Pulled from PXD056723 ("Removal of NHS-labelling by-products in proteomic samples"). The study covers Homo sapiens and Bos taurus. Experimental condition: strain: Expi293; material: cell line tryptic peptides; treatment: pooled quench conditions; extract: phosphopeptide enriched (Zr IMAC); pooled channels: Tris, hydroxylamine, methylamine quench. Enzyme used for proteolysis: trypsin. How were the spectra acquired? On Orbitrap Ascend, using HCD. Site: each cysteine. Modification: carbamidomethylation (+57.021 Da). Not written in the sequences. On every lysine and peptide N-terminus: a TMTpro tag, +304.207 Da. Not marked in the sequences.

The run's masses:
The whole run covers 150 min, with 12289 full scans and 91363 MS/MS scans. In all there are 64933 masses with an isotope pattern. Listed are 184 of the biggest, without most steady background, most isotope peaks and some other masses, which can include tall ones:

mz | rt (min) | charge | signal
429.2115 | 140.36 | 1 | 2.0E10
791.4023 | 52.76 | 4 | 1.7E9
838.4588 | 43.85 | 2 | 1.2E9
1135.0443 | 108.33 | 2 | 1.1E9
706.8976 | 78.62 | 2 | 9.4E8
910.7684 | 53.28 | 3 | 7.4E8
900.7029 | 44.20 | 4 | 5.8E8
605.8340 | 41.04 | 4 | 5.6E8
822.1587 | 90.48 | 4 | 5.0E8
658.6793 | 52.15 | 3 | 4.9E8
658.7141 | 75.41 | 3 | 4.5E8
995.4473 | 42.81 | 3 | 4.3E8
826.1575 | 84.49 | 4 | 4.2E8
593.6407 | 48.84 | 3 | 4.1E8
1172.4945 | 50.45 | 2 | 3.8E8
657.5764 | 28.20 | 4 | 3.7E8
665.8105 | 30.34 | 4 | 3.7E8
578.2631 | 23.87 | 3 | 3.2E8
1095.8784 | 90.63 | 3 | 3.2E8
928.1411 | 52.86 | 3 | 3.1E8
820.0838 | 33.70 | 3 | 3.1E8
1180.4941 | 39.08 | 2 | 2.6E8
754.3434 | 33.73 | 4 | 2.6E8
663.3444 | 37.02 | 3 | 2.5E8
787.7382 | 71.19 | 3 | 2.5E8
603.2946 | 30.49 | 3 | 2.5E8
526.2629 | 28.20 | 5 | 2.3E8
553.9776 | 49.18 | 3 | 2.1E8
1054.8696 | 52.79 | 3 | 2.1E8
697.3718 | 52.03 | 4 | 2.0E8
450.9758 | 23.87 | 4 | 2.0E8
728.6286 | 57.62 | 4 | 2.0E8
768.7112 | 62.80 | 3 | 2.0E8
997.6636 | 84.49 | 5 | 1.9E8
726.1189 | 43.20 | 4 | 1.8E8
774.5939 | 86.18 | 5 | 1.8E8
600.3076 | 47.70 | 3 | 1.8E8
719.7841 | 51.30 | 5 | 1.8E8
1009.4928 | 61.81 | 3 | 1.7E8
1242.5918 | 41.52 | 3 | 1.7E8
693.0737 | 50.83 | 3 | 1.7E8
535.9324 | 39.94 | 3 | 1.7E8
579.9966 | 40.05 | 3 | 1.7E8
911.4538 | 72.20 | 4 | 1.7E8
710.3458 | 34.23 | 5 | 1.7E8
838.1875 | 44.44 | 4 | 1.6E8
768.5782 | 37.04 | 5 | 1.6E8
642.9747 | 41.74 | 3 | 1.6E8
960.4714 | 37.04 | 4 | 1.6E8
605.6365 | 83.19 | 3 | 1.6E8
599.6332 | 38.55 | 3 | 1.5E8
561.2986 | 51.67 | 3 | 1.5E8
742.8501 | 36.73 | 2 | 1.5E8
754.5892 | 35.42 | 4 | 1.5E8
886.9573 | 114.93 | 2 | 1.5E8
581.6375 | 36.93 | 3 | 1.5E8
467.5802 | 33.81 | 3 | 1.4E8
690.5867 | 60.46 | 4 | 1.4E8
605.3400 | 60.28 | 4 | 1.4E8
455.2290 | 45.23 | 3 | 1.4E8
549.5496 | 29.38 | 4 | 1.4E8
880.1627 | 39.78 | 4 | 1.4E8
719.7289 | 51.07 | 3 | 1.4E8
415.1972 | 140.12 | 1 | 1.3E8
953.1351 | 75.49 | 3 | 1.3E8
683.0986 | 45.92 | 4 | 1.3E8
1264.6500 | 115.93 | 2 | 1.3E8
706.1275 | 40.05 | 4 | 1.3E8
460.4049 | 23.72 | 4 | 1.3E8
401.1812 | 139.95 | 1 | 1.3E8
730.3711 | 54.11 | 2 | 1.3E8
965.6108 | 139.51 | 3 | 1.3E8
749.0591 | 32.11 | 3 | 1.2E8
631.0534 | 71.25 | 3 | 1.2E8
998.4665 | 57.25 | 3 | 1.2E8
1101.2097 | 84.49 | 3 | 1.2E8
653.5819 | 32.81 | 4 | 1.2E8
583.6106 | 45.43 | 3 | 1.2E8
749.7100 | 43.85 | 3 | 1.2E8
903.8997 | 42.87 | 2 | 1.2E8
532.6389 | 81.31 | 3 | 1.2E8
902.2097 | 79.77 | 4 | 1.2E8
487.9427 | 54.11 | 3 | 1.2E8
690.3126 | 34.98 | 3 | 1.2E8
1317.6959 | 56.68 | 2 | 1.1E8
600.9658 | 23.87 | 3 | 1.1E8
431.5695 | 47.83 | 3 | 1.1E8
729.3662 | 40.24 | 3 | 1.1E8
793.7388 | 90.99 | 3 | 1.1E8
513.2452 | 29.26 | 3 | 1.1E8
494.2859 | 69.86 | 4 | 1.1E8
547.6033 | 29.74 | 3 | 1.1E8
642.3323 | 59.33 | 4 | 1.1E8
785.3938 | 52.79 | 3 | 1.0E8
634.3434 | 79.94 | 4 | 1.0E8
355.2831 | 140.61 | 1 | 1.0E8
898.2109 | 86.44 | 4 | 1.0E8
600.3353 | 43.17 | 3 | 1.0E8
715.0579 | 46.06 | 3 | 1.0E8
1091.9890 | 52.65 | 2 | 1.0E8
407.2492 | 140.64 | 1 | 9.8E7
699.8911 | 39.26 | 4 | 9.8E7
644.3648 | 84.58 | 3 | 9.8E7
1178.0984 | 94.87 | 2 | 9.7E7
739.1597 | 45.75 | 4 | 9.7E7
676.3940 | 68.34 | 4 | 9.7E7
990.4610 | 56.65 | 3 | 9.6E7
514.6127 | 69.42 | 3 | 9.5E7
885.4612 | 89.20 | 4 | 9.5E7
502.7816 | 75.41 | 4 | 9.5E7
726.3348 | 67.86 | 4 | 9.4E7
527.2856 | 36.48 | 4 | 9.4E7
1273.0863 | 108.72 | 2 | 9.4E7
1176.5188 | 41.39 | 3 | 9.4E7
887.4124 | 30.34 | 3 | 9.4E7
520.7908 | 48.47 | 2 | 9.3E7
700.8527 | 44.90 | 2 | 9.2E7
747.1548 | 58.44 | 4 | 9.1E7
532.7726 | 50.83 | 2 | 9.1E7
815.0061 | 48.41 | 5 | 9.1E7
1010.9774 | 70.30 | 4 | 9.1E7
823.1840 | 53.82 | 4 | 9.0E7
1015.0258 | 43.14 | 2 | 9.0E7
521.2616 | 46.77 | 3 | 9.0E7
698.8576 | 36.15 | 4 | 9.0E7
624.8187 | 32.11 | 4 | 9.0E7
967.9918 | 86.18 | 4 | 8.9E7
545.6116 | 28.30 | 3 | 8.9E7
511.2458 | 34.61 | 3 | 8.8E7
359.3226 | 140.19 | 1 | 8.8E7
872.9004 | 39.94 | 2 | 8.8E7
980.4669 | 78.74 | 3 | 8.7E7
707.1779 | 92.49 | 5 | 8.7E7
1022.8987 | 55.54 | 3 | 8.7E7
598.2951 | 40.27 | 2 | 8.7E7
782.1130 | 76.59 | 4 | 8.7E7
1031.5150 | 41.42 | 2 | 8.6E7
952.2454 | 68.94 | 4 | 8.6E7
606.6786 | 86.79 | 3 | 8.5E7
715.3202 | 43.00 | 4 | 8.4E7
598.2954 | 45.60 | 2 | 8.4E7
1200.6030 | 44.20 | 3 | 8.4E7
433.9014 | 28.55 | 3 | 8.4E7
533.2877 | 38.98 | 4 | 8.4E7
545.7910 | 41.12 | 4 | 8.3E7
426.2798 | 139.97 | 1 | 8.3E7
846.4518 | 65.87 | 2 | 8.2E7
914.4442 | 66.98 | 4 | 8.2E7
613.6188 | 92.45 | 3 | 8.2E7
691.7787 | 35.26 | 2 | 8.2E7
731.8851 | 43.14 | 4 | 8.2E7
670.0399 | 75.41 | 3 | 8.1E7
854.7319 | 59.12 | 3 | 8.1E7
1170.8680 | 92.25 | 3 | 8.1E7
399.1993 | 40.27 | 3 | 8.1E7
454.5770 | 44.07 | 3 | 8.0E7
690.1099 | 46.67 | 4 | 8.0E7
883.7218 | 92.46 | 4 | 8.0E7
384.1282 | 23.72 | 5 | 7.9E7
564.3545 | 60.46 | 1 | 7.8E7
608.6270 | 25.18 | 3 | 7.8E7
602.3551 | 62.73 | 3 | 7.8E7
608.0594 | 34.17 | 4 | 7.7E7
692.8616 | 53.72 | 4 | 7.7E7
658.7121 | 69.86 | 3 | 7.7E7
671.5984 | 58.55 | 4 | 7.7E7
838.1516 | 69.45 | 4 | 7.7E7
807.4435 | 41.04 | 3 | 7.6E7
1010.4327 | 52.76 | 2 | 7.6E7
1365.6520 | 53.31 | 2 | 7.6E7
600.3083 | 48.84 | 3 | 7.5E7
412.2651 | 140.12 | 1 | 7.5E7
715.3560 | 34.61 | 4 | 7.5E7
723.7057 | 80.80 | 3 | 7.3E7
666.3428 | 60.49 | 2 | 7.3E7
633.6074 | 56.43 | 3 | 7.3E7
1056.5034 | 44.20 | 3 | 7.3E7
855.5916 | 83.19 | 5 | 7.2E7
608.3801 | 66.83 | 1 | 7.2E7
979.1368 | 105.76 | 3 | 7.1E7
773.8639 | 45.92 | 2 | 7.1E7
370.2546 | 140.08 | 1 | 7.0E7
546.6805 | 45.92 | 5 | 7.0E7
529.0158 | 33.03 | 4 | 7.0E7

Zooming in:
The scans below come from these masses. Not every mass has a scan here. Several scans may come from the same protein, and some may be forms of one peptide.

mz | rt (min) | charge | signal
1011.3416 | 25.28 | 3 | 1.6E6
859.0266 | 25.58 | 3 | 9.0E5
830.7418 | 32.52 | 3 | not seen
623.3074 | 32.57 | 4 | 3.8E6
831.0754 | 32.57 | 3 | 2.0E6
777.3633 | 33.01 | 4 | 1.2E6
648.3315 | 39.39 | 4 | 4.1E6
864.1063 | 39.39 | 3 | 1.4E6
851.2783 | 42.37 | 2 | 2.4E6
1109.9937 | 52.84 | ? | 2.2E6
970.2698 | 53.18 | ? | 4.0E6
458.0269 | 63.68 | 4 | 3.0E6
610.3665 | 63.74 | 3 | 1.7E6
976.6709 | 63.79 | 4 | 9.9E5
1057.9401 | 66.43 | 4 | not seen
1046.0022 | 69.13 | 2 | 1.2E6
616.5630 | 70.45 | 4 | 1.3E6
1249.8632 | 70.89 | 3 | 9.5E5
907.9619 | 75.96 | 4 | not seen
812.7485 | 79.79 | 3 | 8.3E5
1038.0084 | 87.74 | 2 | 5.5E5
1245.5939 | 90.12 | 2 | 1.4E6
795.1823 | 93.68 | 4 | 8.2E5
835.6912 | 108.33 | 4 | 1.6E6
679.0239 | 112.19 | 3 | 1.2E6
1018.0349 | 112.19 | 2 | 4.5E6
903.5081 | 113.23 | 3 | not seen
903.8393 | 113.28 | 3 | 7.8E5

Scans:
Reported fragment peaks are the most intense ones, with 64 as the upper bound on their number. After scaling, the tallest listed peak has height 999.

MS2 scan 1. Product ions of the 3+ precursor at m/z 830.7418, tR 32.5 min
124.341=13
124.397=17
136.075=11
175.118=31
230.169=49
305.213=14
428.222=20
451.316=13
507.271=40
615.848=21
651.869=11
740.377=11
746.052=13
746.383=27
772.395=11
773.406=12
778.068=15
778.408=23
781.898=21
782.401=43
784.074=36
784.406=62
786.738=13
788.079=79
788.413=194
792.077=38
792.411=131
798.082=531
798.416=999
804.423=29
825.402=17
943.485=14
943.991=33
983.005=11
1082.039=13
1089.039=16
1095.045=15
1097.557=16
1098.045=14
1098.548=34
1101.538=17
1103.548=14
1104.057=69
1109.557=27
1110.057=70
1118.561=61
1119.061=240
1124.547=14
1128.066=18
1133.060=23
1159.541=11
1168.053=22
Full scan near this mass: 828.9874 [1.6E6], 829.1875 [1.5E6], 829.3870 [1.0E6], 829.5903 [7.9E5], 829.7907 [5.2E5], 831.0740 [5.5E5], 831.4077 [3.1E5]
Interpretation: SDKQYAENYTRPS[Phospho]SR, probability 40%; SDKQYAENYTRPSS[Phospho]R, probability 40%; SDKQYAENYT[Phospho]RPSSR, probability 5%
Too few site-determining ions to place the modification firmly.
From: Leucine-rich repeat flightless-interacting protein 2 (LRRFIP2, Q9Y608)
Peak annotations under the best match: y(1) (175.118), b(2) (507.271), b(5)^2 (615.848), b(11)^2 (983.005), y(4)-H3PO4 (428.222), y(13)-H3PO4^2 (943.485), b(14)-H3PO4^2 (1109.557), precursor-H3PO4^3 (798.082), immonium Y (136.075), tag ion (305.213), precursor-H3PO4^3+i (798.416), b(14)-H3PO4^2+i (1110.057)

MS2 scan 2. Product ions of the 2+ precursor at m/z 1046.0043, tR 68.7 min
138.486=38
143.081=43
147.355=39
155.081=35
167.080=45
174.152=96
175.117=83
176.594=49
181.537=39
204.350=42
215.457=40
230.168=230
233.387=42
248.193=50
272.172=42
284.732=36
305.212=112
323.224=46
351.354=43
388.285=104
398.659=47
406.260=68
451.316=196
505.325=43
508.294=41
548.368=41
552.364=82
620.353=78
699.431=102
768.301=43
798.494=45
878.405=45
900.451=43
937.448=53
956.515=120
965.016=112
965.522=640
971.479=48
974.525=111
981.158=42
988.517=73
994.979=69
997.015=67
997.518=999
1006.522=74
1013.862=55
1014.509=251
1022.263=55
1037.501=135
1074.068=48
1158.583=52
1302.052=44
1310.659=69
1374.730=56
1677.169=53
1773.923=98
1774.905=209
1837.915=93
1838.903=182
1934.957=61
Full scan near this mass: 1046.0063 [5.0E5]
Interpretation: TVDM[Oxidation]ES[Phospho]TEVFTK, probability 70%; TVDM[Oxidation]EST[Phospho]EVFTK, probability 20%
Too few site-determining ions to place the modification firmly.
From: Alpha-S2-casein (CSN1S2, P02663, Bos taurus)
Peak annotations under the best match: y(1) (451.316), y(2) (552.364), y(3) (699.431), y(4) (798.494), b(1) (406.260), b(2) (505.325), b(3) (620.353), precursor-H3PO4^2 (997.015), precursor-NH3^2 (1037.501), tag ion (305.212)

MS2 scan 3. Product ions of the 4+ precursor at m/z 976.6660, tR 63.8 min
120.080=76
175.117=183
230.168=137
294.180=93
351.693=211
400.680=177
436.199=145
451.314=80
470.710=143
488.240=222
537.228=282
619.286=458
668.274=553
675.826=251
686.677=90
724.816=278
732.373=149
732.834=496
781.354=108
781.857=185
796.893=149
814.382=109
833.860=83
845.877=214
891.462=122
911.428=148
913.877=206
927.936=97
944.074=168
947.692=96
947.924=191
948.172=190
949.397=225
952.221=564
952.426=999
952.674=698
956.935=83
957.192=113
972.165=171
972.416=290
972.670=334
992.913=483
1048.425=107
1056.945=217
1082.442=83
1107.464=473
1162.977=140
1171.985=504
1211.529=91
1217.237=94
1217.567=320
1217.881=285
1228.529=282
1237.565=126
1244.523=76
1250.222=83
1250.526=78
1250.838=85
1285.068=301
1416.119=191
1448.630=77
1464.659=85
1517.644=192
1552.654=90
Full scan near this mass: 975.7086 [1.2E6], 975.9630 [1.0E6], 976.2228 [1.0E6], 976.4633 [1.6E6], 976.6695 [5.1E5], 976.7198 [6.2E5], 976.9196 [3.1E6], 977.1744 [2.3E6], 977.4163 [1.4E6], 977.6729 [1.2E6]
Interpretation: RGS[Phospho]DASDFDLLETQSACSDTSESSAAGGQGNSRR, probability 90%
From: Microtubule-actin cross-linking factor 1, isoforms 1/2/3/4/5 (MACF1, Q9UPN3)
Peak annotations: y(1) (175.117), y(15) (1464.659), y(15)^2 (732.834), y(17)^2 (833.860), y(18)^2 (913.877), y(19)^2 (949.397), y(20)^2 (992.913), y(21)^2 (1056.945), y(22)^2 (1107.464), y(23)^2 (1171.985), y(24)^2 (1228.529), y(25)^2 (1285.068), y(27)^2 (1416.119), y(30)^2 (1552.654), b(4)^2 (400.680), b(5)^2 (436.199), b(7)^2 (537.228), b(9)^2 (668.274), b(10) (1448.630), b(10)^2 (724.816), b(11)^2 (781.354), b(12)^2 (845.877), y(8)-NH3 (814.382), y(21)-NH3^2 (1048.425), y(23)-H2O^2 (1162.977), b(3)-H3PO4^2 (294.180), b(4)-H3PO4^2 (351.693), b(6)-H2O^2 (470.710), b(7)-H3PO4^2 (488.240), b(9)-H3PO4 (1237.565), b(9)-H3PO4^2 (619.286), b(10)-H3PO4^2 (675.826), b(11)-H3PO4^2 (732.373), b(12)-H3PO4^2 (796.893), precursor-H2O^4 (972.165), precursor-NH3^4 (972.416), immonium F (120.080), b(11)^2+i (781.857), precursor-NH3^4+i (972.670)

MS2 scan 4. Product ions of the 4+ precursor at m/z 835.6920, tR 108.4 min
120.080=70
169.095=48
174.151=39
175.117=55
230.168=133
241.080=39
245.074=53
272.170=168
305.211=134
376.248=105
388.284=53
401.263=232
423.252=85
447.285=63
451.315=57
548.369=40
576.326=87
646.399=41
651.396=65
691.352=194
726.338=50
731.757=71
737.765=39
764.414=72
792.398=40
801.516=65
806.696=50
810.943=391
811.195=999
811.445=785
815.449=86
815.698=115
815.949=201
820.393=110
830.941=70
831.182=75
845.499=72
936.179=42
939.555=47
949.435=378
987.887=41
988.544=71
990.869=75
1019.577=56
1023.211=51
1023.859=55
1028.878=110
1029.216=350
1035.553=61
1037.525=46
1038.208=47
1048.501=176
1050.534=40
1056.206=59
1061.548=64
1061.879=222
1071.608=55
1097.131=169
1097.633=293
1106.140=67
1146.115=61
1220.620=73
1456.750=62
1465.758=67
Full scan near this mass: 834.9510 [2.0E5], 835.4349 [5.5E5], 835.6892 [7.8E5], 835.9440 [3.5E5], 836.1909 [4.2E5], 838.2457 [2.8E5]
Interpretation: AAEDEEVPAFFKNLGSGS[Phospho]PKPR via the M+1 peak, probability 75%; AAEDEEVPAFFKNLGS[Phospho]GSPKPR via the M+1 peak, probability 20%
Too few site-determining ions to place the modification firmly.
From: Dihydropyrimidinase-related protein 2 (DPYSL2, A0A3Q1MFI5, Bos taurus)
Peak annotations under the best match: y(1) (175.117), y(2) (272.170), y(4) (801.516), y(4)^2 (401.263), y(12)^2 (988.544), y(15)^2 (1146.115), y(15)^3 (764.414), b(1) (376.248), b(2) (447.285), b(3) (576.326), b(4) (691.352), b(5) (820.393), b(6) (949.435), b(7) (1048.501), y(8)-H3PO4 (1071.608), y(12)-H3PO4^2 (939.555), y(15)-H3PO4^2 (1097.131), b(18)-H3PO4^2 (1220.620), a(5) (792.398), precursor-H3PO4^4 (810.943), precursor-H2O^4 (830.941), precursor-NH3^4 (831.182), immonium F (120.080), tag ion (305.211), precursor-H3PO4^4+i (811.195), precursor-H3PO4^4+2i (811.445), y(15)-H3PO4^2+i (1097.633)

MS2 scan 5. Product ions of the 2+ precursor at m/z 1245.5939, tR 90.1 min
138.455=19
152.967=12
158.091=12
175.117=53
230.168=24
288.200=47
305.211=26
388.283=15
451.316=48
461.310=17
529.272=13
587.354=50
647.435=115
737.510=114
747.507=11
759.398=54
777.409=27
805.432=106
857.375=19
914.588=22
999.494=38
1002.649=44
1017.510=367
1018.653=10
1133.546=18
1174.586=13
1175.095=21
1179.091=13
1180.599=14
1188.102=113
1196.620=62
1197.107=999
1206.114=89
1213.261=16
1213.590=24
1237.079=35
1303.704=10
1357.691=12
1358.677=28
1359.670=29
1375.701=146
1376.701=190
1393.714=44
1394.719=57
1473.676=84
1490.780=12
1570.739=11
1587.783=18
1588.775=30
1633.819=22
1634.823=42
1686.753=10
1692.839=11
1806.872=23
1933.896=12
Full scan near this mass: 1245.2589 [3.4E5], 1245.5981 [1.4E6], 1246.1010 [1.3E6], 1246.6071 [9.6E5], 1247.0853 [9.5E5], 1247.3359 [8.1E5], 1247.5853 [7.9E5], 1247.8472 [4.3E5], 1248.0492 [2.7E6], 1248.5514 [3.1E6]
Interpretation: RGS[Phospho]GDTSSLIDPDTSLSELR, probability 90%
From: Leucine-rich repeat flightless-interacting protein 2 (LRRFIP2, Q9Y608)
Peak annotations: y(1) (175.117), y(2) (288.200), y(7) (805.432), y(9) (1017.510), y(15) (1633.819), b(1) (461.310), b(5) (857.375), b(11) (1473.676), b(12) (1570.739), y(1)-NH3 (158.091), y(9)-H2O (999.494), b(3)-H3PO4 (587.354), b(5)-H3PO4 (759.398), b(11)-H3PO4 (1375.701), b(13)-H3PO4 (1587.783), precursor-NH3^2 (1237.079), tag ion (305.211), b(11)-H3PO4+i (1376.701), b(13)-H3PO4+i (1588.775), y(15)+i (1634.823)

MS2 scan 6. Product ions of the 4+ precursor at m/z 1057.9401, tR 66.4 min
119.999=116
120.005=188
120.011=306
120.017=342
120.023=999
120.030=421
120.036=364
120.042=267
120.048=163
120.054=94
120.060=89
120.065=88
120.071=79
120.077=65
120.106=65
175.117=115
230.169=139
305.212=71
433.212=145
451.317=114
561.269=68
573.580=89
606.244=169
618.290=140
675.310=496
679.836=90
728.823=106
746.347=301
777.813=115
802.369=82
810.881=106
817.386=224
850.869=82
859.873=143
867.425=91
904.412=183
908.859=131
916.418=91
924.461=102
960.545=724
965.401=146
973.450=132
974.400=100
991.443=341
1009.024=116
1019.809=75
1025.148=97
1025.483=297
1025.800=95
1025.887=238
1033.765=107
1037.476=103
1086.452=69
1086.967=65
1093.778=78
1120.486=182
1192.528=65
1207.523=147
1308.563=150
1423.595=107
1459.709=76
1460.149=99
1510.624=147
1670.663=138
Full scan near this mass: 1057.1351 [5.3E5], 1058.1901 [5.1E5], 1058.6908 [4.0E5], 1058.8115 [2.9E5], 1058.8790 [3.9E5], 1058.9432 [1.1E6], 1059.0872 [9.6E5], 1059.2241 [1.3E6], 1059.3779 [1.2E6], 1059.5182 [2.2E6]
Interpretation: ASSRRGS[Phospho]DAS[Phospho]DFDLLETQSACSDTSESSAAGGQGNSR, probability 25%; ASS[Phospho]RRGS[Phospho]DASDFDLLETQSACSDTSESSAAGGQGNSR, probability 20%; AS[Phospho]SRRGS[Phospho]DASDFDLLETQSACSDTSESSAAGGQGNSR, probability 20%; AS[Phospho]S[Phospho]RRGSDASDFDLLETQSACSDTSESSAAGGQGNSR, probability 15%
Too few site-determining ions to place the modification firmly.
From: Microtubule-actin cross-linking factor 1, isoforms 1/2/3/4/5 (MACF1, Q9UPN3), if the peptide is right
Peak annotations under the best match: y(1) (175.117), y(4) (433.212), y(5) (561.269), y(6) (618.290), y(7) (675.310), y(8) (746.347), y(9) (817.386), y(10) (904.412), y(11) (991.443), y(12) (1120.486), y(13) (1207.523), y(14) (1308.563), y(15) (1423.595), y(16) (1510.624), y(17) (1670.663), b(11)^2 (777.813), b(13)^2 (908.859), b(13)^3 (606.244), b(14)^2 (965.401), b(16)^2 (1086.452), b(23)^3 (974.400), y(11)-H2O (973.450), b(11)-H3PO4^2 (728.823), b(13)-H3PO4^2 (859.873), b(14)-H3PO4^2 (916.418), b(16)-H3PO4^2 (1037.476), tag ion (305.212)

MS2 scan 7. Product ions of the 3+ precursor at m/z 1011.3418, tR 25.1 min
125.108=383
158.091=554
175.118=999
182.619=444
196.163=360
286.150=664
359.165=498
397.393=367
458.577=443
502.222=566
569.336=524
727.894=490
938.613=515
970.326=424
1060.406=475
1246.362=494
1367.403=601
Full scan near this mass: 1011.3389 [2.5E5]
Interpretation: no reliable match

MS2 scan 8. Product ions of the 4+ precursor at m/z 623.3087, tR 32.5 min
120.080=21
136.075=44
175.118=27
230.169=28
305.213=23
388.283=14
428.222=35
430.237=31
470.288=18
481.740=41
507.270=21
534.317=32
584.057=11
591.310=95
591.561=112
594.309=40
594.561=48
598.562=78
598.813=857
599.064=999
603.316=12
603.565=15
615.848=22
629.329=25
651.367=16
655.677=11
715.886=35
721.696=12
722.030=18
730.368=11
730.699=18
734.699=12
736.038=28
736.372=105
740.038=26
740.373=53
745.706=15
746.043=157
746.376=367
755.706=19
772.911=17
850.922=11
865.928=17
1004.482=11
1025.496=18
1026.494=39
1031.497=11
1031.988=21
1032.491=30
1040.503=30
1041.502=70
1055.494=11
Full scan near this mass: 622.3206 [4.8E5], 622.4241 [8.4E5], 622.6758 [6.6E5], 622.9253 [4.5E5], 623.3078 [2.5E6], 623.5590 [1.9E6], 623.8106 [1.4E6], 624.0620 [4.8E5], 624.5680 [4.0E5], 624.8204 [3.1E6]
Interpretation: SDKQYAENYTRPS[Phospho]SR, probability 45%; SDKQYAENYTRPSS[Phospho]R, probability 40%; SDKQYAENYT[Phospho]RPSSR, probability 10%
Too few site-determining ions to place the modification firmly.
From: Leucine-rich repeat flightless-interacting protein 2 (LRRFIP2, Q9Y608)
Peak annotations under the best match: y(1) (175.118), b(2) (507.270), b(3)^2 (470.288), b(4)^2 (534.317), b(5)^2 (615.848), b(6)^2 (651.367), b(7)^2 (715.886), b(8)^2 (772.911), b(11)^3 (655.677), y(4)-H3PO4 (428.222), y(8)-H3PO4^2 (481.740), precursor-H3PO4^4 (598.813), immonium Y (136.075), tag ion (305.213), precursor-H3PO4^4+i (599.064)

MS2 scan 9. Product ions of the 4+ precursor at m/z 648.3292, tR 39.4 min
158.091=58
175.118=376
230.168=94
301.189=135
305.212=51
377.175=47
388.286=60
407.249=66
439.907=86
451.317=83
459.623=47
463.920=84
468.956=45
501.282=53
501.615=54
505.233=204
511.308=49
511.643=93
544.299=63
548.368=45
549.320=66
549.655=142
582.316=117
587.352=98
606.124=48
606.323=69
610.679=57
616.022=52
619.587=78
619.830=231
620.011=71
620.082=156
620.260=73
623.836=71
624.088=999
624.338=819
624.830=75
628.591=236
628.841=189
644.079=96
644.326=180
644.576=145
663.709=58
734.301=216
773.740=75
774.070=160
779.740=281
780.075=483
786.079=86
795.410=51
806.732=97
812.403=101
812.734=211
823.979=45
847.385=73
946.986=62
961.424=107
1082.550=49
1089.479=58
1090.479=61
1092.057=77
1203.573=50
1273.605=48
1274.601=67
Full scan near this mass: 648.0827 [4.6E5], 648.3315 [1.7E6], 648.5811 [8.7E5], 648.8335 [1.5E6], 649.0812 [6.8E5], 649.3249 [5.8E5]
Interpretation: RAS[Phospho]GKEALQNINDQSDR, probability 99%
From: Dihydropyrimidinase-related protein 2 (DPYSL2, A0A3Q1MFI5, Bos taurus)
Peak annotations: y(1) (175.118), y(3) (377.175), y(4) (505.233), y(5) (620.260), y(6) (734.301), y(7) (847.385), y(8) (961.424), y(9) (1089.479), y(11) (1273.605), b(6)^3 (439.907), b(8)^3 (501.282), y(1)-NH3 (158.091), b(3)-H3PO4^2 (301.189), precursor-H3PO4^4 (623.836), precursor-NH3^4 (644.079), tag ion (305.212), b(8)^3+i (501.615), precursor-NH3^4+i (644.326), precursor-NH3^4+2i (644.576), y(9)+i (1090.479), y(11)+i (1274.601)

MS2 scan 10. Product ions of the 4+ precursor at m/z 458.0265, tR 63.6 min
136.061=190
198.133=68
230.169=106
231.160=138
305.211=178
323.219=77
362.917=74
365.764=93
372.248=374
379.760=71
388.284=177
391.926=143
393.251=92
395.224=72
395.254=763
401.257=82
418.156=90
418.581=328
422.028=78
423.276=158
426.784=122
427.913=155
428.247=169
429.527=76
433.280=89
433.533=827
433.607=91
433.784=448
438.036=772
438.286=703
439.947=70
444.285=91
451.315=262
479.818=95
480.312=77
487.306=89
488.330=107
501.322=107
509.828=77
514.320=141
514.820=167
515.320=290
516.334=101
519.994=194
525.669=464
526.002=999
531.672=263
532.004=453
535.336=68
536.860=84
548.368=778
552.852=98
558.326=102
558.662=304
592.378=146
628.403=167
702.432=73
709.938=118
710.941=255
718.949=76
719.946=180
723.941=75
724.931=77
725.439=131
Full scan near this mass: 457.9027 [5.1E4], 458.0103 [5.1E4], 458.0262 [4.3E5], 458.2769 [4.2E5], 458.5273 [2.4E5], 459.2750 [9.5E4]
Interpretation: RALLSLRS[Phospho]PK, probability 99%
From: Melanoma-associated antigen D2 (MAGED2, Q9UNF1)
Peak annotations: y(1) (451.315), y(2) (548.368), b(1)^2 (231.160), b(3)^2 (323.219), b(4)^2 (379.760), b(5)^2 (423.276), b(6)^2 (479.818), b(7)^3 (372.248), b(8)^3 (427.913), y(6)-H3PO4^2 (487.306), b(2)-NH3 (515.320), b(3)-NH3 (628.403), b(8)-H3PO4^2 (592.378), precursor-H3PO4^4 (433.533), tag ion (305.211), b(8)^3+i (428.247), precursor-H3PO4^4+i (433.784)

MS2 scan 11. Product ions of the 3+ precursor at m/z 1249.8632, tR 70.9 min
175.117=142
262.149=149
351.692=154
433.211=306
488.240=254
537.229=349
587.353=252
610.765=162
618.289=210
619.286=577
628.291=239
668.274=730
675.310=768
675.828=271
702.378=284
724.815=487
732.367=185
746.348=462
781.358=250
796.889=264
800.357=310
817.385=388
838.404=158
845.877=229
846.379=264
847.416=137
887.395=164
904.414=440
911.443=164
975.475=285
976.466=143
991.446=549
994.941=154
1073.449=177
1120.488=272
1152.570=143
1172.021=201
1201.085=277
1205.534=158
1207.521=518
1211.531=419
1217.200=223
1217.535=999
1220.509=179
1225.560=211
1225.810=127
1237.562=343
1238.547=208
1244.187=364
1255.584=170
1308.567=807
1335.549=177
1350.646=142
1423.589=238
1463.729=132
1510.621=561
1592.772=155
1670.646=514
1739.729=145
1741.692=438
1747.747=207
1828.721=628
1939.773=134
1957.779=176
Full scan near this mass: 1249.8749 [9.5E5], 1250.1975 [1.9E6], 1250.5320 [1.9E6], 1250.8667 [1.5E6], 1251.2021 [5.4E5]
Relative to scan 3, the neutral mass is about 156.07 Da lighter. Recurring here: that scan's b(7)^2, b(9)^2, b(10)^2, b(11)^2, b(12)^2 and y(1). Shifted by that mass: that scan's y(15) to 1308.567 (y(14) here).
Interpretation: RGS[Phospho]DASDFDLLETQSACSDTSESSAAGGQGNSR, probability 98%
From: Microtubule-actin cross-linking factor 1, isoforms 1/2/3/4/5 (MACF1, Q9UPN3)
Peak annotations: y(1) (175.117), y(2) (262.149), y(4) (433.211), y(6) (618.289), y(7) (675.310), y(8) (746.348), y(9) (817.385), y(10) (904.414), y(11) (991.446), y(12) (1120.488), y(13) (1207.521), y(14) (1308.567), y(15) (1423.589), y(16) (1510.621), y(17) (1670.646), y(18) (1741.692), y(19) (1828.721), b(4) (800.357), b(7) (1073.449), b(7)^2 (537.229), b(8) (1220.509), b(8)^2 (610.765), b(9) (1335.549), b(9)^2 (668.274), b(10)^2 (724.815), b(11)^2 (781.358), b(12)^2 (845.877), y(10)-NH3 (887.395), b(3)-H3PO4 (587.353), b(4)-H3PO4 (702.378), b(4)-H3PO4^2 (351.692), b(7)-H3PO4 (975.475), b(7)-H3PO4^2 (488.240), b(9)-H3PO4 (1237.562), b(9)-H3PO4^2 (619.286), b(10)-H3PO4 (1350.646), b(10)-H3PO4^2 (675.828), b(11)-H3PO4 (1463.729), b(11)-H3PO4^2 (732.367), b(12)-H3PO4 (1592.772), b(12)-H3PO4^2 (796.889), b(13)-H3PO4^2 (847.416), b(14)-H3PO4^2 (911.443), b(15)-H2O^2 (994.941), precursor-H3PO4^3 (1217.200), precursor-NH3^3 (1244.187), b(12)^2+i (846.379)

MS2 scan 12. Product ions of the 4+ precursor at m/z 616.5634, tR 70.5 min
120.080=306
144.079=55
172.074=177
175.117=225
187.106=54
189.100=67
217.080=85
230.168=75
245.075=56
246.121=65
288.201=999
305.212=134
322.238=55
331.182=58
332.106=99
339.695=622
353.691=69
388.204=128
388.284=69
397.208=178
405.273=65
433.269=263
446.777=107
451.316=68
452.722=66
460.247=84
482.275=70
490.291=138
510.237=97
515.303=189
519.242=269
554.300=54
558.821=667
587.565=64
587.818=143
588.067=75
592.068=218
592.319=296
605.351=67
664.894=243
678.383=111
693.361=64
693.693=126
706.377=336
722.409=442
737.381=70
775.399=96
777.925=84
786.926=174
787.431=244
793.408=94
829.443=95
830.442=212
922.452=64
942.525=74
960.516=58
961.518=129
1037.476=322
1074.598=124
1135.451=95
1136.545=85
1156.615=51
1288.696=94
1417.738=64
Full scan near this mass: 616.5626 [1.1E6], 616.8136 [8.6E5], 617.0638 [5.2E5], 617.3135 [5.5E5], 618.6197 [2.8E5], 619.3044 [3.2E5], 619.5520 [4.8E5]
Interpretation: QGS[Phospho]FSEDVISHKGDLR, probability 95%
From: Microtubule-actin cross-linking factor 1, isoforms 1/2/3/4/5 (MACF1, Q9UPN3)
Peak annotations: y(1) (175.117), y(2) (288.201), y(4) (460.247), y(5)^2 (446.777), y(6)^2 (515.303), y(7)^2 (558.821), y(9)^2 (664.894), y(10)^2 (722.409), y(11)^2 (786.926), y(12)^2 (830.442), b(1) (433.269), b(2) (490.291), b(7) (1135.451), y(11)-H2O^2 (777.925), b(4)-H3PO4 (706.377), b(5)-H3PO4 (793.408), b(6)-H3PO4 (922.452), b(7)-H3PO4 (1037.476), b(8)-H3PO4 (1136.545), a(1) (405.273), precursor-H3PO4^4 (592.068), internal-SE (217.080), internal-ED (245.075), internal-SED (332.106), internal-KGD (605.351), immonium F (120.080), tag ion (305.212), precursor-H3PO4^4+i (592.319), y(11)^2+i (787.431)

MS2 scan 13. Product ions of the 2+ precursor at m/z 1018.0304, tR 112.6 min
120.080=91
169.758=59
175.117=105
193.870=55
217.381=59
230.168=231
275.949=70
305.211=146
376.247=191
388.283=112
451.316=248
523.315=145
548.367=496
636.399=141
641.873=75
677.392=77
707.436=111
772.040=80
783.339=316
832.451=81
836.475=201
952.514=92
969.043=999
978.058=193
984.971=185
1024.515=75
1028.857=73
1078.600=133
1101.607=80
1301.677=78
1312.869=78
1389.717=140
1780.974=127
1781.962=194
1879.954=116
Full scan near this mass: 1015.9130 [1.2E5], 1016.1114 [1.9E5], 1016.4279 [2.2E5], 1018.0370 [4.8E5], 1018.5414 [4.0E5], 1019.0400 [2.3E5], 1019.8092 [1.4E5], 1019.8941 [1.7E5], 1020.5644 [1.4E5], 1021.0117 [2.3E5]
Interpretation: AFLAELEQNS[Phospho]PK, probability 99%
From: Microtubule-actin cross-linking factor 1, isoforms 1/2/3/4/5 (MACF1, Q9UPN3)
Peak annotations: y(1) (451.316), y(2) (548.367), b(1) (376.247), b(2) (523.315), b(3) (636.399), b(4) (707.436), b(5) (836.475), b(7) (1078.600), y(7)-H3PO4 (1101.607), b(10)-H3PO4 (1389.717), precursor-H3PO4^2 (969.043), immonium F (120.080), tag ion (305.211)

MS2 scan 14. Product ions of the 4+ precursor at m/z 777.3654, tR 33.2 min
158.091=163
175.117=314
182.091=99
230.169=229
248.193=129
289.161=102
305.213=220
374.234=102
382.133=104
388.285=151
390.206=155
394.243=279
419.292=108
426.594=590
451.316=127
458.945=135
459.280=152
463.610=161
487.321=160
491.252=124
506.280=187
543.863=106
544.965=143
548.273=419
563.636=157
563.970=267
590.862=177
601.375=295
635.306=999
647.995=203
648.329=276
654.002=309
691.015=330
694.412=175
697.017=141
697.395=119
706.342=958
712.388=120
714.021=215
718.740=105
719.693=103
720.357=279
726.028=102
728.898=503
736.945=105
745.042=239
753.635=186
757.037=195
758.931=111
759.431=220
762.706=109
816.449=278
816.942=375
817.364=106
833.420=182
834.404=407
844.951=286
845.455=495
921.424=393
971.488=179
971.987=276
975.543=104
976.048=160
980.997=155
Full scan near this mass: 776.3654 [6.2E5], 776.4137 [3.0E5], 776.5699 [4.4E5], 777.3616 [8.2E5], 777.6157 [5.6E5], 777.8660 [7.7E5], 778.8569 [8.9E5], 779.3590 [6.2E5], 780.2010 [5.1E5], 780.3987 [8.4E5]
Interpretation: VKHLDGEEDGSS[Phospho]DQSQASGTTGGR, probability 55%; VKHLDGEEDGS[Phospho]SDQSQASGTTGGR, probability 40%; VKHLDGEEDGSSDQS[Phospho]QASGTTGGR, probability 5%
Too few site-determining ions to place the modification firmly.
From: Melanoma-associated antigen D2 (MAGED2, Q9UNF1)
Peak annotations under the best match: y(1) (175.117), y(3) (289.161), y(4) (390.206), y(5) (491.252), y(6) (548.273), y(7) (635.306), y(8) (706.342), y(9) (834.404), y(10) (921.424), b(3)^2 (487.321), b(4)^2 (543.863), b(5)^2 (601.375), b(7)^2 (694.412), b(8)^2 (758.931), b(8)^3 (506.280), b(9)^2 (816.449), b(10)^2 (844.951), b(10)^3 (563.636), y(1)-NH3 (158.091), y(9)-NH3 (817.364), tag ion (305.213), b(10)^3+i (563.970), b(10)^2+i (845.455)

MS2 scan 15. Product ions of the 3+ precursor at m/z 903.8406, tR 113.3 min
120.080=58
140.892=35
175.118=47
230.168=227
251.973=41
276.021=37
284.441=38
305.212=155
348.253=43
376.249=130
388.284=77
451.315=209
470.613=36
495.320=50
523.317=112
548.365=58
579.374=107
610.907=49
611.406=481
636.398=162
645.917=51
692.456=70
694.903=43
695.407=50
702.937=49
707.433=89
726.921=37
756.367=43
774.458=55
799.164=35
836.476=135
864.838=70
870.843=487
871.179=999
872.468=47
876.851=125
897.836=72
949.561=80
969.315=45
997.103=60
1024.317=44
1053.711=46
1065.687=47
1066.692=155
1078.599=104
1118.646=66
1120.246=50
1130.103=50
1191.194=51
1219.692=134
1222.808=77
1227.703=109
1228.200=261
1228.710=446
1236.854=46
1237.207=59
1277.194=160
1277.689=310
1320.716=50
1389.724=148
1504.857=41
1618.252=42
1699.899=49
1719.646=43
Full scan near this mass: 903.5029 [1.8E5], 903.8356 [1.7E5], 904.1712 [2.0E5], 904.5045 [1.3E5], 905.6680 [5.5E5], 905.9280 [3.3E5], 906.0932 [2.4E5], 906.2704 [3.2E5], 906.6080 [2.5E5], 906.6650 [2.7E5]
Interpretation: AFLAELEQNS[Phospho]PKIQK via the M+1 peak, probability 98%
From: Microtubule-actin cross-linking factor 1, isoforms 1/2/3/4/5 (MACF1, Q9UPN3)
Peak annotations: y(1) (451.315), y(2) (579.374), y(3) (692.456), y(5)^2 (611.406), y(6)^2 (694.903), b(1) (376.249), b(2) (523.317), b(3) (636.398), b(4) (707.433), b(5) (836.476), b(6) (949.561), b(7) (1078.599), b(9) (1320.716), y(6)-H3PO4^2 (645.917), y(7)-H3PO4^2 (702.937), b(10)-H3PO4 (1389.724), a(1) (348.253), a(2) (495.320), precursor-H3PO4^3 (870.843), precursor-NH3^3 (897.836), immonium F (120.080), tag ion (305.212), y(6)^2+i (695.407), precursor-H3PO4^3+i (871.179)

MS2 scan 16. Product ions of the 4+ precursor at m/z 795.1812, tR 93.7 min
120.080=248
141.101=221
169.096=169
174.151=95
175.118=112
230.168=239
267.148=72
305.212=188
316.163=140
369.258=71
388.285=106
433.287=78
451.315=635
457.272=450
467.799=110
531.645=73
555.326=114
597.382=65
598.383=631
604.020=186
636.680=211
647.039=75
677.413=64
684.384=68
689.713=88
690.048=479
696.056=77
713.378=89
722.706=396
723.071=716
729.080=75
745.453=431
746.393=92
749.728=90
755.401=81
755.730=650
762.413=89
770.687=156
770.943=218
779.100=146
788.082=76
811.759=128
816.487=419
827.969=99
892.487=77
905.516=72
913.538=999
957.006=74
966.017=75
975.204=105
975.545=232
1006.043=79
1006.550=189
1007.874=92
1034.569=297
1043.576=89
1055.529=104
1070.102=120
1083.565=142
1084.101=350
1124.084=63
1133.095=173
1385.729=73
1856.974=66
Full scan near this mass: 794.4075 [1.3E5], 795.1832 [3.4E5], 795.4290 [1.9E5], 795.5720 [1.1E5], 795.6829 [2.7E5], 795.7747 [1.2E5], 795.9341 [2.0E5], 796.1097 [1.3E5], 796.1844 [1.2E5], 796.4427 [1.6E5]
Interpretation: KQS[Phospho]GKAAEDEEVPAFFK, probability 99%
From: Dihydropyrimidinase-related protein 2 (DPYSL2, A0A3Q1MFI5, Bos taurus)
Peak annotations: y(1) (451.315), y(2) (598.383), y(3) (745.453), y(4) (816.487), y(5) (913.538), y(5)^2 (457.272), b(1)^2 (369.258), b(2)^2 (433.287), b(6)^3 (531.645), b(7)^3 (555.326), b(9)^3 (636.680), b(11)^2 (1083.565), b(11)^3 (722.706), b(12)^2 (1133.095), b(12)^3 (755.730), b(13)^3 (788.082), b(14)^3 (811.759), b(3)-H3PO4^2 (467.799), b(11)-H3PO4^2 (1034.569), b(12)-H3PO4^2 (1084.101), b(12)-H2O^2 (1124.084), precursor-H3PO4^4 (770.687), internal-PA-CO (141.101), internal-PA (169.096), internal-PAF (316.163), immonium F (120.080), tag ion (305.212), precursor-H3PO4^4+i (770.943)

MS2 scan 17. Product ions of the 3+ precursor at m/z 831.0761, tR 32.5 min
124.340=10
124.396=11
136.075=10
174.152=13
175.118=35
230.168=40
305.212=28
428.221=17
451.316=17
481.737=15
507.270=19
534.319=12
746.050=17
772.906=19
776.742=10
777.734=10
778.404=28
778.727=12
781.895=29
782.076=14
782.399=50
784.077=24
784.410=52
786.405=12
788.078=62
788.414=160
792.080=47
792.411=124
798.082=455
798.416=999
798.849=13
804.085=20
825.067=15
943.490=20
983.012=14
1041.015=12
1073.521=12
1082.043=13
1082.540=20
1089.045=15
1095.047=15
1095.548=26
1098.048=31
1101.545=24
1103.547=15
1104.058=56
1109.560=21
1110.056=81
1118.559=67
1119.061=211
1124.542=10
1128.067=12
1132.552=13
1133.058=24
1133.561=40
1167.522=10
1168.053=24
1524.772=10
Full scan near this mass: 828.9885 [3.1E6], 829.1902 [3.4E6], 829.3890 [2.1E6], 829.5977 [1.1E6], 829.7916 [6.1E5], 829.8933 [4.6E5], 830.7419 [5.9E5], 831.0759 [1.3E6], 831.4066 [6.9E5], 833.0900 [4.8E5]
Interpretation: SDKQYAENYTRPSS[Phospho]R via the M+1 peak, probability 45%; SDKQYAENYTRPS[Phospho]SR via the M+1 peak, probability 35%
Too few site-determining ions to place the modification firmly.
From: Leucine-rich repeat flightless-interacting protein 2 (LRRFIP2, Q9Y608)
Peak annotations under the best match: y(1) (175.118), b(2) (507.270), b(4)^2 (534.319), b(8)^2 (772.906), b(11)^2 (983.012), y(4)-H3PO4 (428.221), y(8)-H3PO4^2 (481.737), y(13)-H3PO4^2 (943.490), b(14)-H3PO4^2 (1109.560), precursor-H3PO4^3 (798.082), precursor-NH3^3 (825.067), immonium Y (136.075), tag ion (305.212), precursor-H3PO4^3+i (798.416), b(14)-H3PO4^2+i (1110.056)

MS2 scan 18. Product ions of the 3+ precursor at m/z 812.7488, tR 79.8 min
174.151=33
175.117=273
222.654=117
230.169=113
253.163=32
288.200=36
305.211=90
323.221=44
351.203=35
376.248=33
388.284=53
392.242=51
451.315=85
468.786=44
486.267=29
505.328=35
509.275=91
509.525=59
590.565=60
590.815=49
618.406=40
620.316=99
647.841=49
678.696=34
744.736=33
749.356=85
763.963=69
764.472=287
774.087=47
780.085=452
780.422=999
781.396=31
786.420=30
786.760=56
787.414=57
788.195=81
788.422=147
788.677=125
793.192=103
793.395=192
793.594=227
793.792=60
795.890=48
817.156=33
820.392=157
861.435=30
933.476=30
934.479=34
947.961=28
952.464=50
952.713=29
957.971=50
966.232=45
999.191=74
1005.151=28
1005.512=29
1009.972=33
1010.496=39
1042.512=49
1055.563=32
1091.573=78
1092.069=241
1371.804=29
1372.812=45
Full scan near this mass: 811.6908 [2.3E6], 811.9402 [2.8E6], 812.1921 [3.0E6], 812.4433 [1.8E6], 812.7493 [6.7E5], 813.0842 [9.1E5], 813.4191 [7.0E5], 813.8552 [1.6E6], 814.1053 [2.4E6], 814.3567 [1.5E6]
Interpretation: SILLES[Phospho]DNEDEKLSR, probability 90%
From: Tau-tubulin kinase 2 (TTBK2, Q6IQ55)
Peak annotations: y(1) (175.117), y(5)^2 (468.786), y(7)^2 (590.815), y(8)^2 (647.841), b(1) (392.242), b(2) (505.328), b(3) (618.406), precursor-H3PO4^3 (780.085), tag ion (305.211), precursor-H3PO4^3+i (780.422)

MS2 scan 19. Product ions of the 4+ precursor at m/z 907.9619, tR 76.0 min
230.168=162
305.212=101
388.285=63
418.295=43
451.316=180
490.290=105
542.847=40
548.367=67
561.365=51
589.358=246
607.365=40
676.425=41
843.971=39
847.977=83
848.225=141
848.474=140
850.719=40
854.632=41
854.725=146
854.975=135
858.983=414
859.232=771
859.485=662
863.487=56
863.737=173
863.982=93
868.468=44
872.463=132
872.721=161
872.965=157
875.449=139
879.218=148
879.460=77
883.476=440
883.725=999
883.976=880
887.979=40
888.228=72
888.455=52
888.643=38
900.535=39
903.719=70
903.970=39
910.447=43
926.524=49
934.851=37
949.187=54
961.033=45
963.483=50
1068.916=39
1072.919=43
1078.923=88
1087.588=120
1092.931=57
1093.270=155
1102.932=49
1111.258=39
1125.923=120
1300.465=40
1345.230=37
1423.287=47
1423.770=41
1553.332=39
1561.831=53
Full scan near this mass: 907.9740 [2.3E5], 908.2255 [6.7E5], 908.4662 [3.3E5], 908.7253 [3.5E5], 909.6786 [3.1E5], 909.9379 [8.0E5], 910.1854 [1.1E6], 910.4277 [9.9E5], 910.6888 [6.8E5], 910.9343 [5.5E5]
Interpretation: NAVPITPTLNREQLS[Phospho]TS[Phospho]EENSKK, probability 30%; NAVPIT[Phospho]PTLNREQLSTS[Phospho]EENSKK, probability 10%; NAVPITPTLNREQLS[Phospho]T[Phospho]SEENSKK, probability 10%; NAVPIT[Phospho]PTLNREQLS[Phospho]TSEENSKK, probability 10%
Too few site-determining ions to place the modification firmly.
From: Alpha-S2-casein (CSN1S2, P02663, Bos taurus), if the peptide is right
Peak annotations under the best match: y(1) (451.316), y(4)^2 (542.847), y(5)^2 (607.365), y(17)^3 (910.447), b(2) (490.290), b(3) (589.358), b(6) (900.535), b(14)^2 (926.524), b(15)-H3PO4^2 (961.033), a(3) (561.365), precursor-H3PO4^4 (883.476), precursor-NH3^4 (903.719), tag ion (305.212), precursor-H3PO4^4+i (883.725), precursor-H3PO4^4+2i (883.976), precursor-NH3^4+i (903.970)

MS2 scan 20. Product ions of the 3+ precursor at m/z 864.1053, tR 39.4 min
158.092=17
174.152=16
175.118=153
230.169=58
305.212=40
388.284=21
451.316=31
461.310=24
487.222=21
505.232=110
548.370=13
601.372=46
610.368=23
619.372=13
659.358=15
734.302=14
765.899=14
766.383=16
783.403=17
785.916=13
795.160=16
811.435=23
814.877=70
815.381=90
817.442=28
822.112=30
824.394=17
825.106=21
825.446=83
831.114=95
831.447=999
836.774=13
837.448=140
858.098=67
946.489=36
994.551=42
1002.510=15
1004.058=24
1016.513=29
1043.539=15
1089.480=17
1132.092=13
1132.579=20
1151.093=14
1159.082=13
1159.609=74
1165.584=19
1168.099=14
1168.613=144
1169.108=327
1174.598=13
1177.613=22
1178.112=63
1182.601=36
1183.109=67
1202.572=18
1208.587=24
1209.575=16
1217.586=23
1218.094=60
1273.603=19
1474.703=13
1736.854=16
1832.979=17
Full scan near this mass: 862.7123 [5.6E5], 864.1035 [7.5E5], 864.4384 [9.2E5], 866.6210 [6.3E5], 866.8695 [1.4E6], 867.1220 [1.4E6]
Same neutral mass as scan 9, at another charge and at about the same time. Recurring here: that scan's y(1), y(4), y(6), y(9) and y(11).
Interpretation: RAS[Phospho]GKEALQNINDQSDR, probability 99%
From: Dihydropyrimidinase-related protein 2 (DPYSL2, A0A3Q1MFI5, Bos taurus)
Peak annotations: y(1) (175.118), y(4) (505.232), y(6) (734.302), y(9) (1089.480), y(10) (1202.572), y(11) (1273.603), y(14)^2 (946.489), b(1) (461.310), b(6)^2 (659.358), b(13)^2 (1043.539), b(15)^2 (1151.093), b(16)^2 (1208.587), y(1)-NH3 (158.092), y(4)-H2O (487.222), y(16)-H3PO4^2 (1016.513), b(3)-H3PO4 (601.372), b(6)-H3PO4^2 (610.368), b(13)-H3PO4^2 (994.551), b(16)-H3PO4^2 (1159.609), precursor-H3PO4^3 (831.447), precursor-H2O^3 (858.098), internal-GKE (619.372), tag ion (305.212)

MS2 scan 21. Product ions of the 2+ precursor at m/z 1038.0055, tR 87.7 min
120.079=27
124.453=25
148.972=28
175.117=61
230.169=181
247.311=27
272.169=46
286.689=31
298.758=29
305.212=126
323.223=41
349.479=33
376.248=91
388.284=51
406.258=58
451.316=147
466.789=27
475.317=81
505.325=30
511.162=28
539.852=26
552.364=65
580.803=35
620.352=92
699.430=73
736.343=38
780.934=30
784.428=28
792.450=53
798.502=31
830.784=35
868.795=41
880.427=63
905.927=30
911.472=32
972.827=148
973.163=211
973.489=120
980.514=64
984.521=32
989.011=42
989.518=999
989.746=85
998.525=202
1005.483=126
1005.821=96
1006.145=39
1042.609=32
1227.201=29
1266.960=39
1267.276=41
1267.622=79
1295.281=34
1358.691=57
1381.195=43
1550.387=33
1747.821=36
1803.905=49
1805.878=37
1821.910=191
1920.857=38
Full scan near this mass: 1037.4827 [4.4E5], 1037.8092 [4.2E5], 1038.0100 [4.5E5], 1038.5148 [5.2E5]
Interpretation: TVDMES[Phospho]TEVFTK, probability 60%; TVDMEST[Phospho]EVFTK, probability 25%
Too few site-determining ions to place the modification firmly.
From: Alpha-S2-casein (CSN1S2, P02663, Bos taurus)
Peak annotations under the best match: y(1) (451.316), y(2) (552.364), y(3) (699.430), y(4) (798.502), b(1) (406.258), b(2) (505.325), b(3) (620.352), b(5) (880.427), precursor-H3PO4^2 (989.011), immonium F (120.079), tag ion (305.212)

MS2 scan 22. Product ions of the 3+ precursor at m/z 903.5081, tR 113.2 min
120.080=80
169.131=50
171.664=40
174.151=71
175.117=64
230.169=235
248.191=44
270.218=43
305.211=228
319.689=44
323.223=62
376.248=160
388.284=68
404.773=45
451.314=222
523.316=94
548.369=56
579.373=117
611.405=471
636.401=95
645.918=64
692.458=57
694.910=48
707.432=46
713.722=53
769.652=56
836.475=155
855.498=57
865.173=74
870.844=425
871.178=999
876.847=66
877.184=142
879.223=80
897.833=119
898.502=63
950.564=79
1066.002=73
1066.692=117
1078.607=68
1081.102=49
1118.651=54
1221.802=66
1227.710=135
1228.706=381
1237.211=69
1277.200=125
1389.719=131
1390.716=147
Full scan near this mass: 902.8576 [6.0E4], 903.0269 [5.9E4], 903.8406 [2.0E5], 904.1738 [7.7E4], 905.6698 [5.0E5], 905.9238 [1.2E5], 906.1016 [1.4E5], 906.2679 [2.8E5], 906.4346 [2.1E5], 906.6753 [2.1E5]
Compared with scan 13, the neutral mass is about 673.46 Da heavier. The peaks in common include scan 13's b(1), b(2), b(3), b(4), b(5), b(7) and y(1). Moved by the same mass: that scan's y(2) to 1221.802 (y(5) here).
Interpretation: AFLAELEQNS[Phospho]PKIQK, probability 99%
From: Microtubule-actin cross-linking factor 1, isoforms 1/2/3/4/5 (MACF1, Q9UPN3)
Peak annotations: y(1) (451.314), y(2) (579.373), y(3) (692.458), y(5) (1221.802), y(5)^2 (611.405), y(6)^2 (694.910), b(1) (376.248), b(2) (523.316), b(3) (636.401), b(4) (707.432), b(5) (836.475), b(7) (1078.607), y(6)-H3PO4^2 (645.918), b(10)-H3PO4 (1389.719), precursor-H3PO4^3 (870.844), precursor-NH3^3 (897.833), immonium F (120.080), tag ion (305.211), precursor-H3PO4^3+i (871.178), b(10)-H3PO4+i (1390.716)

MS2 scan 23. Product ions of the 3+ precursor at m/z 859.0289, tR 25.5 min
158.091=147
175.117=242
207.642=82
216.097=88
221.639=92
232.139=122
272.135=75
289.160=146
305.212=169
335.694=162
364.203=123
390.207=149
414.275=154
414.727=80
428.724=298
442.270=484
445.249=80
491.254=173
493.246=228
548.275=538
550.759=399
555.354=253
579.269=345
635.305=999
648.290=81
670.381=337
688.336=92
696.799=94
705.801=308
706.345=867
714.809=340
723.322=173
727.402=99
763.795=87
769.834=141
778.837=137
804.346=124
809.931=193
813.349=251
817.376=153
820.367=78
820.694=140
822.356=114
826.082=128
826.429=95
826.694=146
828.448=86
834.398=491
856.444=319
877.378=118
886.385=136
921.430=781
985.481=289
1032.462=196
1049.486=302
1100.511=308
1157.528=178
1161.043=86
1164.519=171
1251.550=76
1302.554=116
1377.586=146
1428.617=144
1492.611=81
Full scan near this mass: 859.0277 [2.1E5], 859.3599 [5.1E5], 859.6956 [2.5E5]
Interpretation: HLDGEEDGS[Phospho]SDQSQASGTTGGR, probability 90%; HLDGEEDGSS[Phospho]DQSQASGTTGGR, probability 10%
Too few site-determining ions to place the modification firmly.
From: Melanoma-associated antigen D2 (MAGED2, Q9UNF1)
Peak annotations under the best match: y(1) (175.117), y(2) (232.139), y(3) (289.160), y(4) (390.207), y(5) (491.254), y(6) (548.275), y(7) (635.305), y(8) (706.345), y(9) (834.398), y(10) (921.430), y(11) (1049.486), y(12) (1164.519), y(13) (1251.550), b(1) (442.270), b(1)^2 (221.639), b(2) (555.354), b(3) (670.381), b(3)^2 (335.694), b(4) (727.402), b(4)^2 (364.203), b(5) (856.444), b(5)^2 (428.724), b(6) (985.481), b(6)^2 (493.246), b(7) (1100.511), b(7)^2 (550.759), b(8) (1157.528), b(8)^2 (579.269), b(11)^2 (763.795), y(1)-NH3 (158.091), y(3)-NH3 (272.135), y(8)-H2O (688.336), y(9)-NH3 (817.376), y(11)-NH3 (1032.462), y(15)-H3PO4 (1377.586), y(16)-H3PO4 (1492.611), b(11)-H3PO4 (1428.617), b(11)-H3PO4^2 (714.809), b(12)-H3PO4^2 (778.837), b(13)-H3PO4^2 (822.356), b(14)-H3PO4^2 (886.385), a(1) (414.275), a(5) (828.448), internal-QS (216.097), tag ion (305.212)

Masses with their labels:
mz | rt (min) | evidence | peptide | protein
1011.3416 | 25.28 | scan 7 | unknown | -
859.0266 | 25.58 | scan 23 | HLDGEEDGS[Phospho]SDQSQASGTTGGR (site uncertain) | MAGED2
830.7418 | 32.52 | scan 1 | SDKQYAENYTRPS[Phospho]SR (site uncertain) | LRRFIP2
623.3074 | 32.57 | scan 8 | SDKQYAENYTRPS[Phospho]SR (site uncertain) | LRRFIP2
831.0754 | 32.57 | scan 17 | SDKQYAENYTRPSS[Phospho]R via the M+1 peak (site uncertain) | LRRFIP2
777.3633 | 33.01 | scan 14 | VKHLDGEEDGSS[Phospho]DQSQASGTTGGR (site uncertain) | MAGED2
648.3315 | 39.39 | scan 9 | RAS[Phospho]GKEALQNINDQSDR | DPYSL2
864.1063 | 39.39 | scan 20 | RAS[Phospho]GKEALQNINDQSDR | DPYSL2
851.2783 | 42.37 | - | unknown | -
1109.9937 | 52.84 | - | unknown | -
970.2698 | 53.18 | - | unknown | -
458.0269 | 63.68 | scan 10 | RALLSLRS[Phospho]PK | MAGED2
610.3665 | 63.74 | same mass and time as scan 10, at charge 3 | RALLSLRS[Phospho]PK | MAGED2
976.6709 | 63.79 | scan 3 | RGS[Phospho]DASDFDLLETQSACSDTSESSAAGGQGNSRR | MACF1
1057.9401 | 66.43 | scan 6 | ASSRRGS[Phospho]DAS[Phospho]DFDLLETQSACSDTSESSAAGGQGNSR (only a guess) | MACF1, if the peptide is right
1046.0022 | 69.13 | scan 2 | TVDM[Oxidation]ES[Phospho]TEVFTK (site uncertain) | CSN1S2
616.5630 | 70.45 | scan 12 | QGS[Phospho]FSEDVISHKGDLR | MACF1
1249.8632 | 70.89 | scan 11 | RGS[Phospho]DASDFDLLETQSACSDTSESSAAGGQGNSR | MACF1
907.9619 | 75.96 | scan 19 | NAVPITPTLNREQLS[Phospho]TS[Phospho]EENSKK (only a guess) | CSN1S2, if the peptide is right
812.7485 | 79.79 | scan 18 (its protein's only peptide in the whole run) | SILLES[Phospho]DNEDEKLSR | TTBK2 (rests on one peptide)
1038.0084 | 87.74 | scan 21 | TVDMES[Phospho]TEVFTK (site uncertain) | CSN1S2
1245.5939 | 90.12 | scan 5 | RGS[Phospho]GDTSSLIDPDTSLSELR | LRRFIP2
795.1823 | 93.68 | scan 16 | KQS[Phospho]GKAAEDEEVPAFFK | DPYSL2
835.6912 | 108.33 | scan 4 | AAEDEEVPAFFKNLGSGS[Phospho]PKPR via the M+1 peak (site uncertain) | DPYSL2
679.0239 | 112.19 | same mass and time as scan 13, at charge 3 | AFLAELEQNS[Phospho]PK | MACF1
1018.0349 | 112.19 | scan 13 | AFLAELEQNS[Phospho]PK | MACF1
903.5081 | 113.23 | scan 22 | AFLAELEQNS[Phospho]PKIQK | MACF1
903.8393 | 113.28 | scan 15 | AFLAELEQNS[Phospho]PKIQK via the M+1 peak | MACF1

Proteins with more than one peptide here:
- Scans 1, 5, 8 and 17: 2 peptides of Leucine-rich repeat flightless-interacting protein 2 (LRRFIP2, Q9Y608). These scans cover residues 296-310 and 326-345 of its 721 residues.
- Scans 3, 11, 12, 13, 15 and 22: 5 peptides of Microtubule-actin cross-linking factor 1, isoforms 1/2/3/4/5 (MACF1, Q9UPN3). These scans cover residues 3925-3940, 4512-4526 and 7328-7361 of its 7388 residues. Scan 6 may belong here too.
- Scans 4, 9, 16 and 20: 3 peptides of Dihydropyrimidinase-related protein 2 (DPYSL2, A0A3Q1MFI5, Bos taurus). These scans cover residues 5-31 and 105-121 of its 677 residues.
- Scans 10, 14 and 23: 3 peptides of Melanoma-associated antigen D2 (MAGED2, Q9UNF1). These scans cover residues 180-203 and 240-249 of its 606 residues.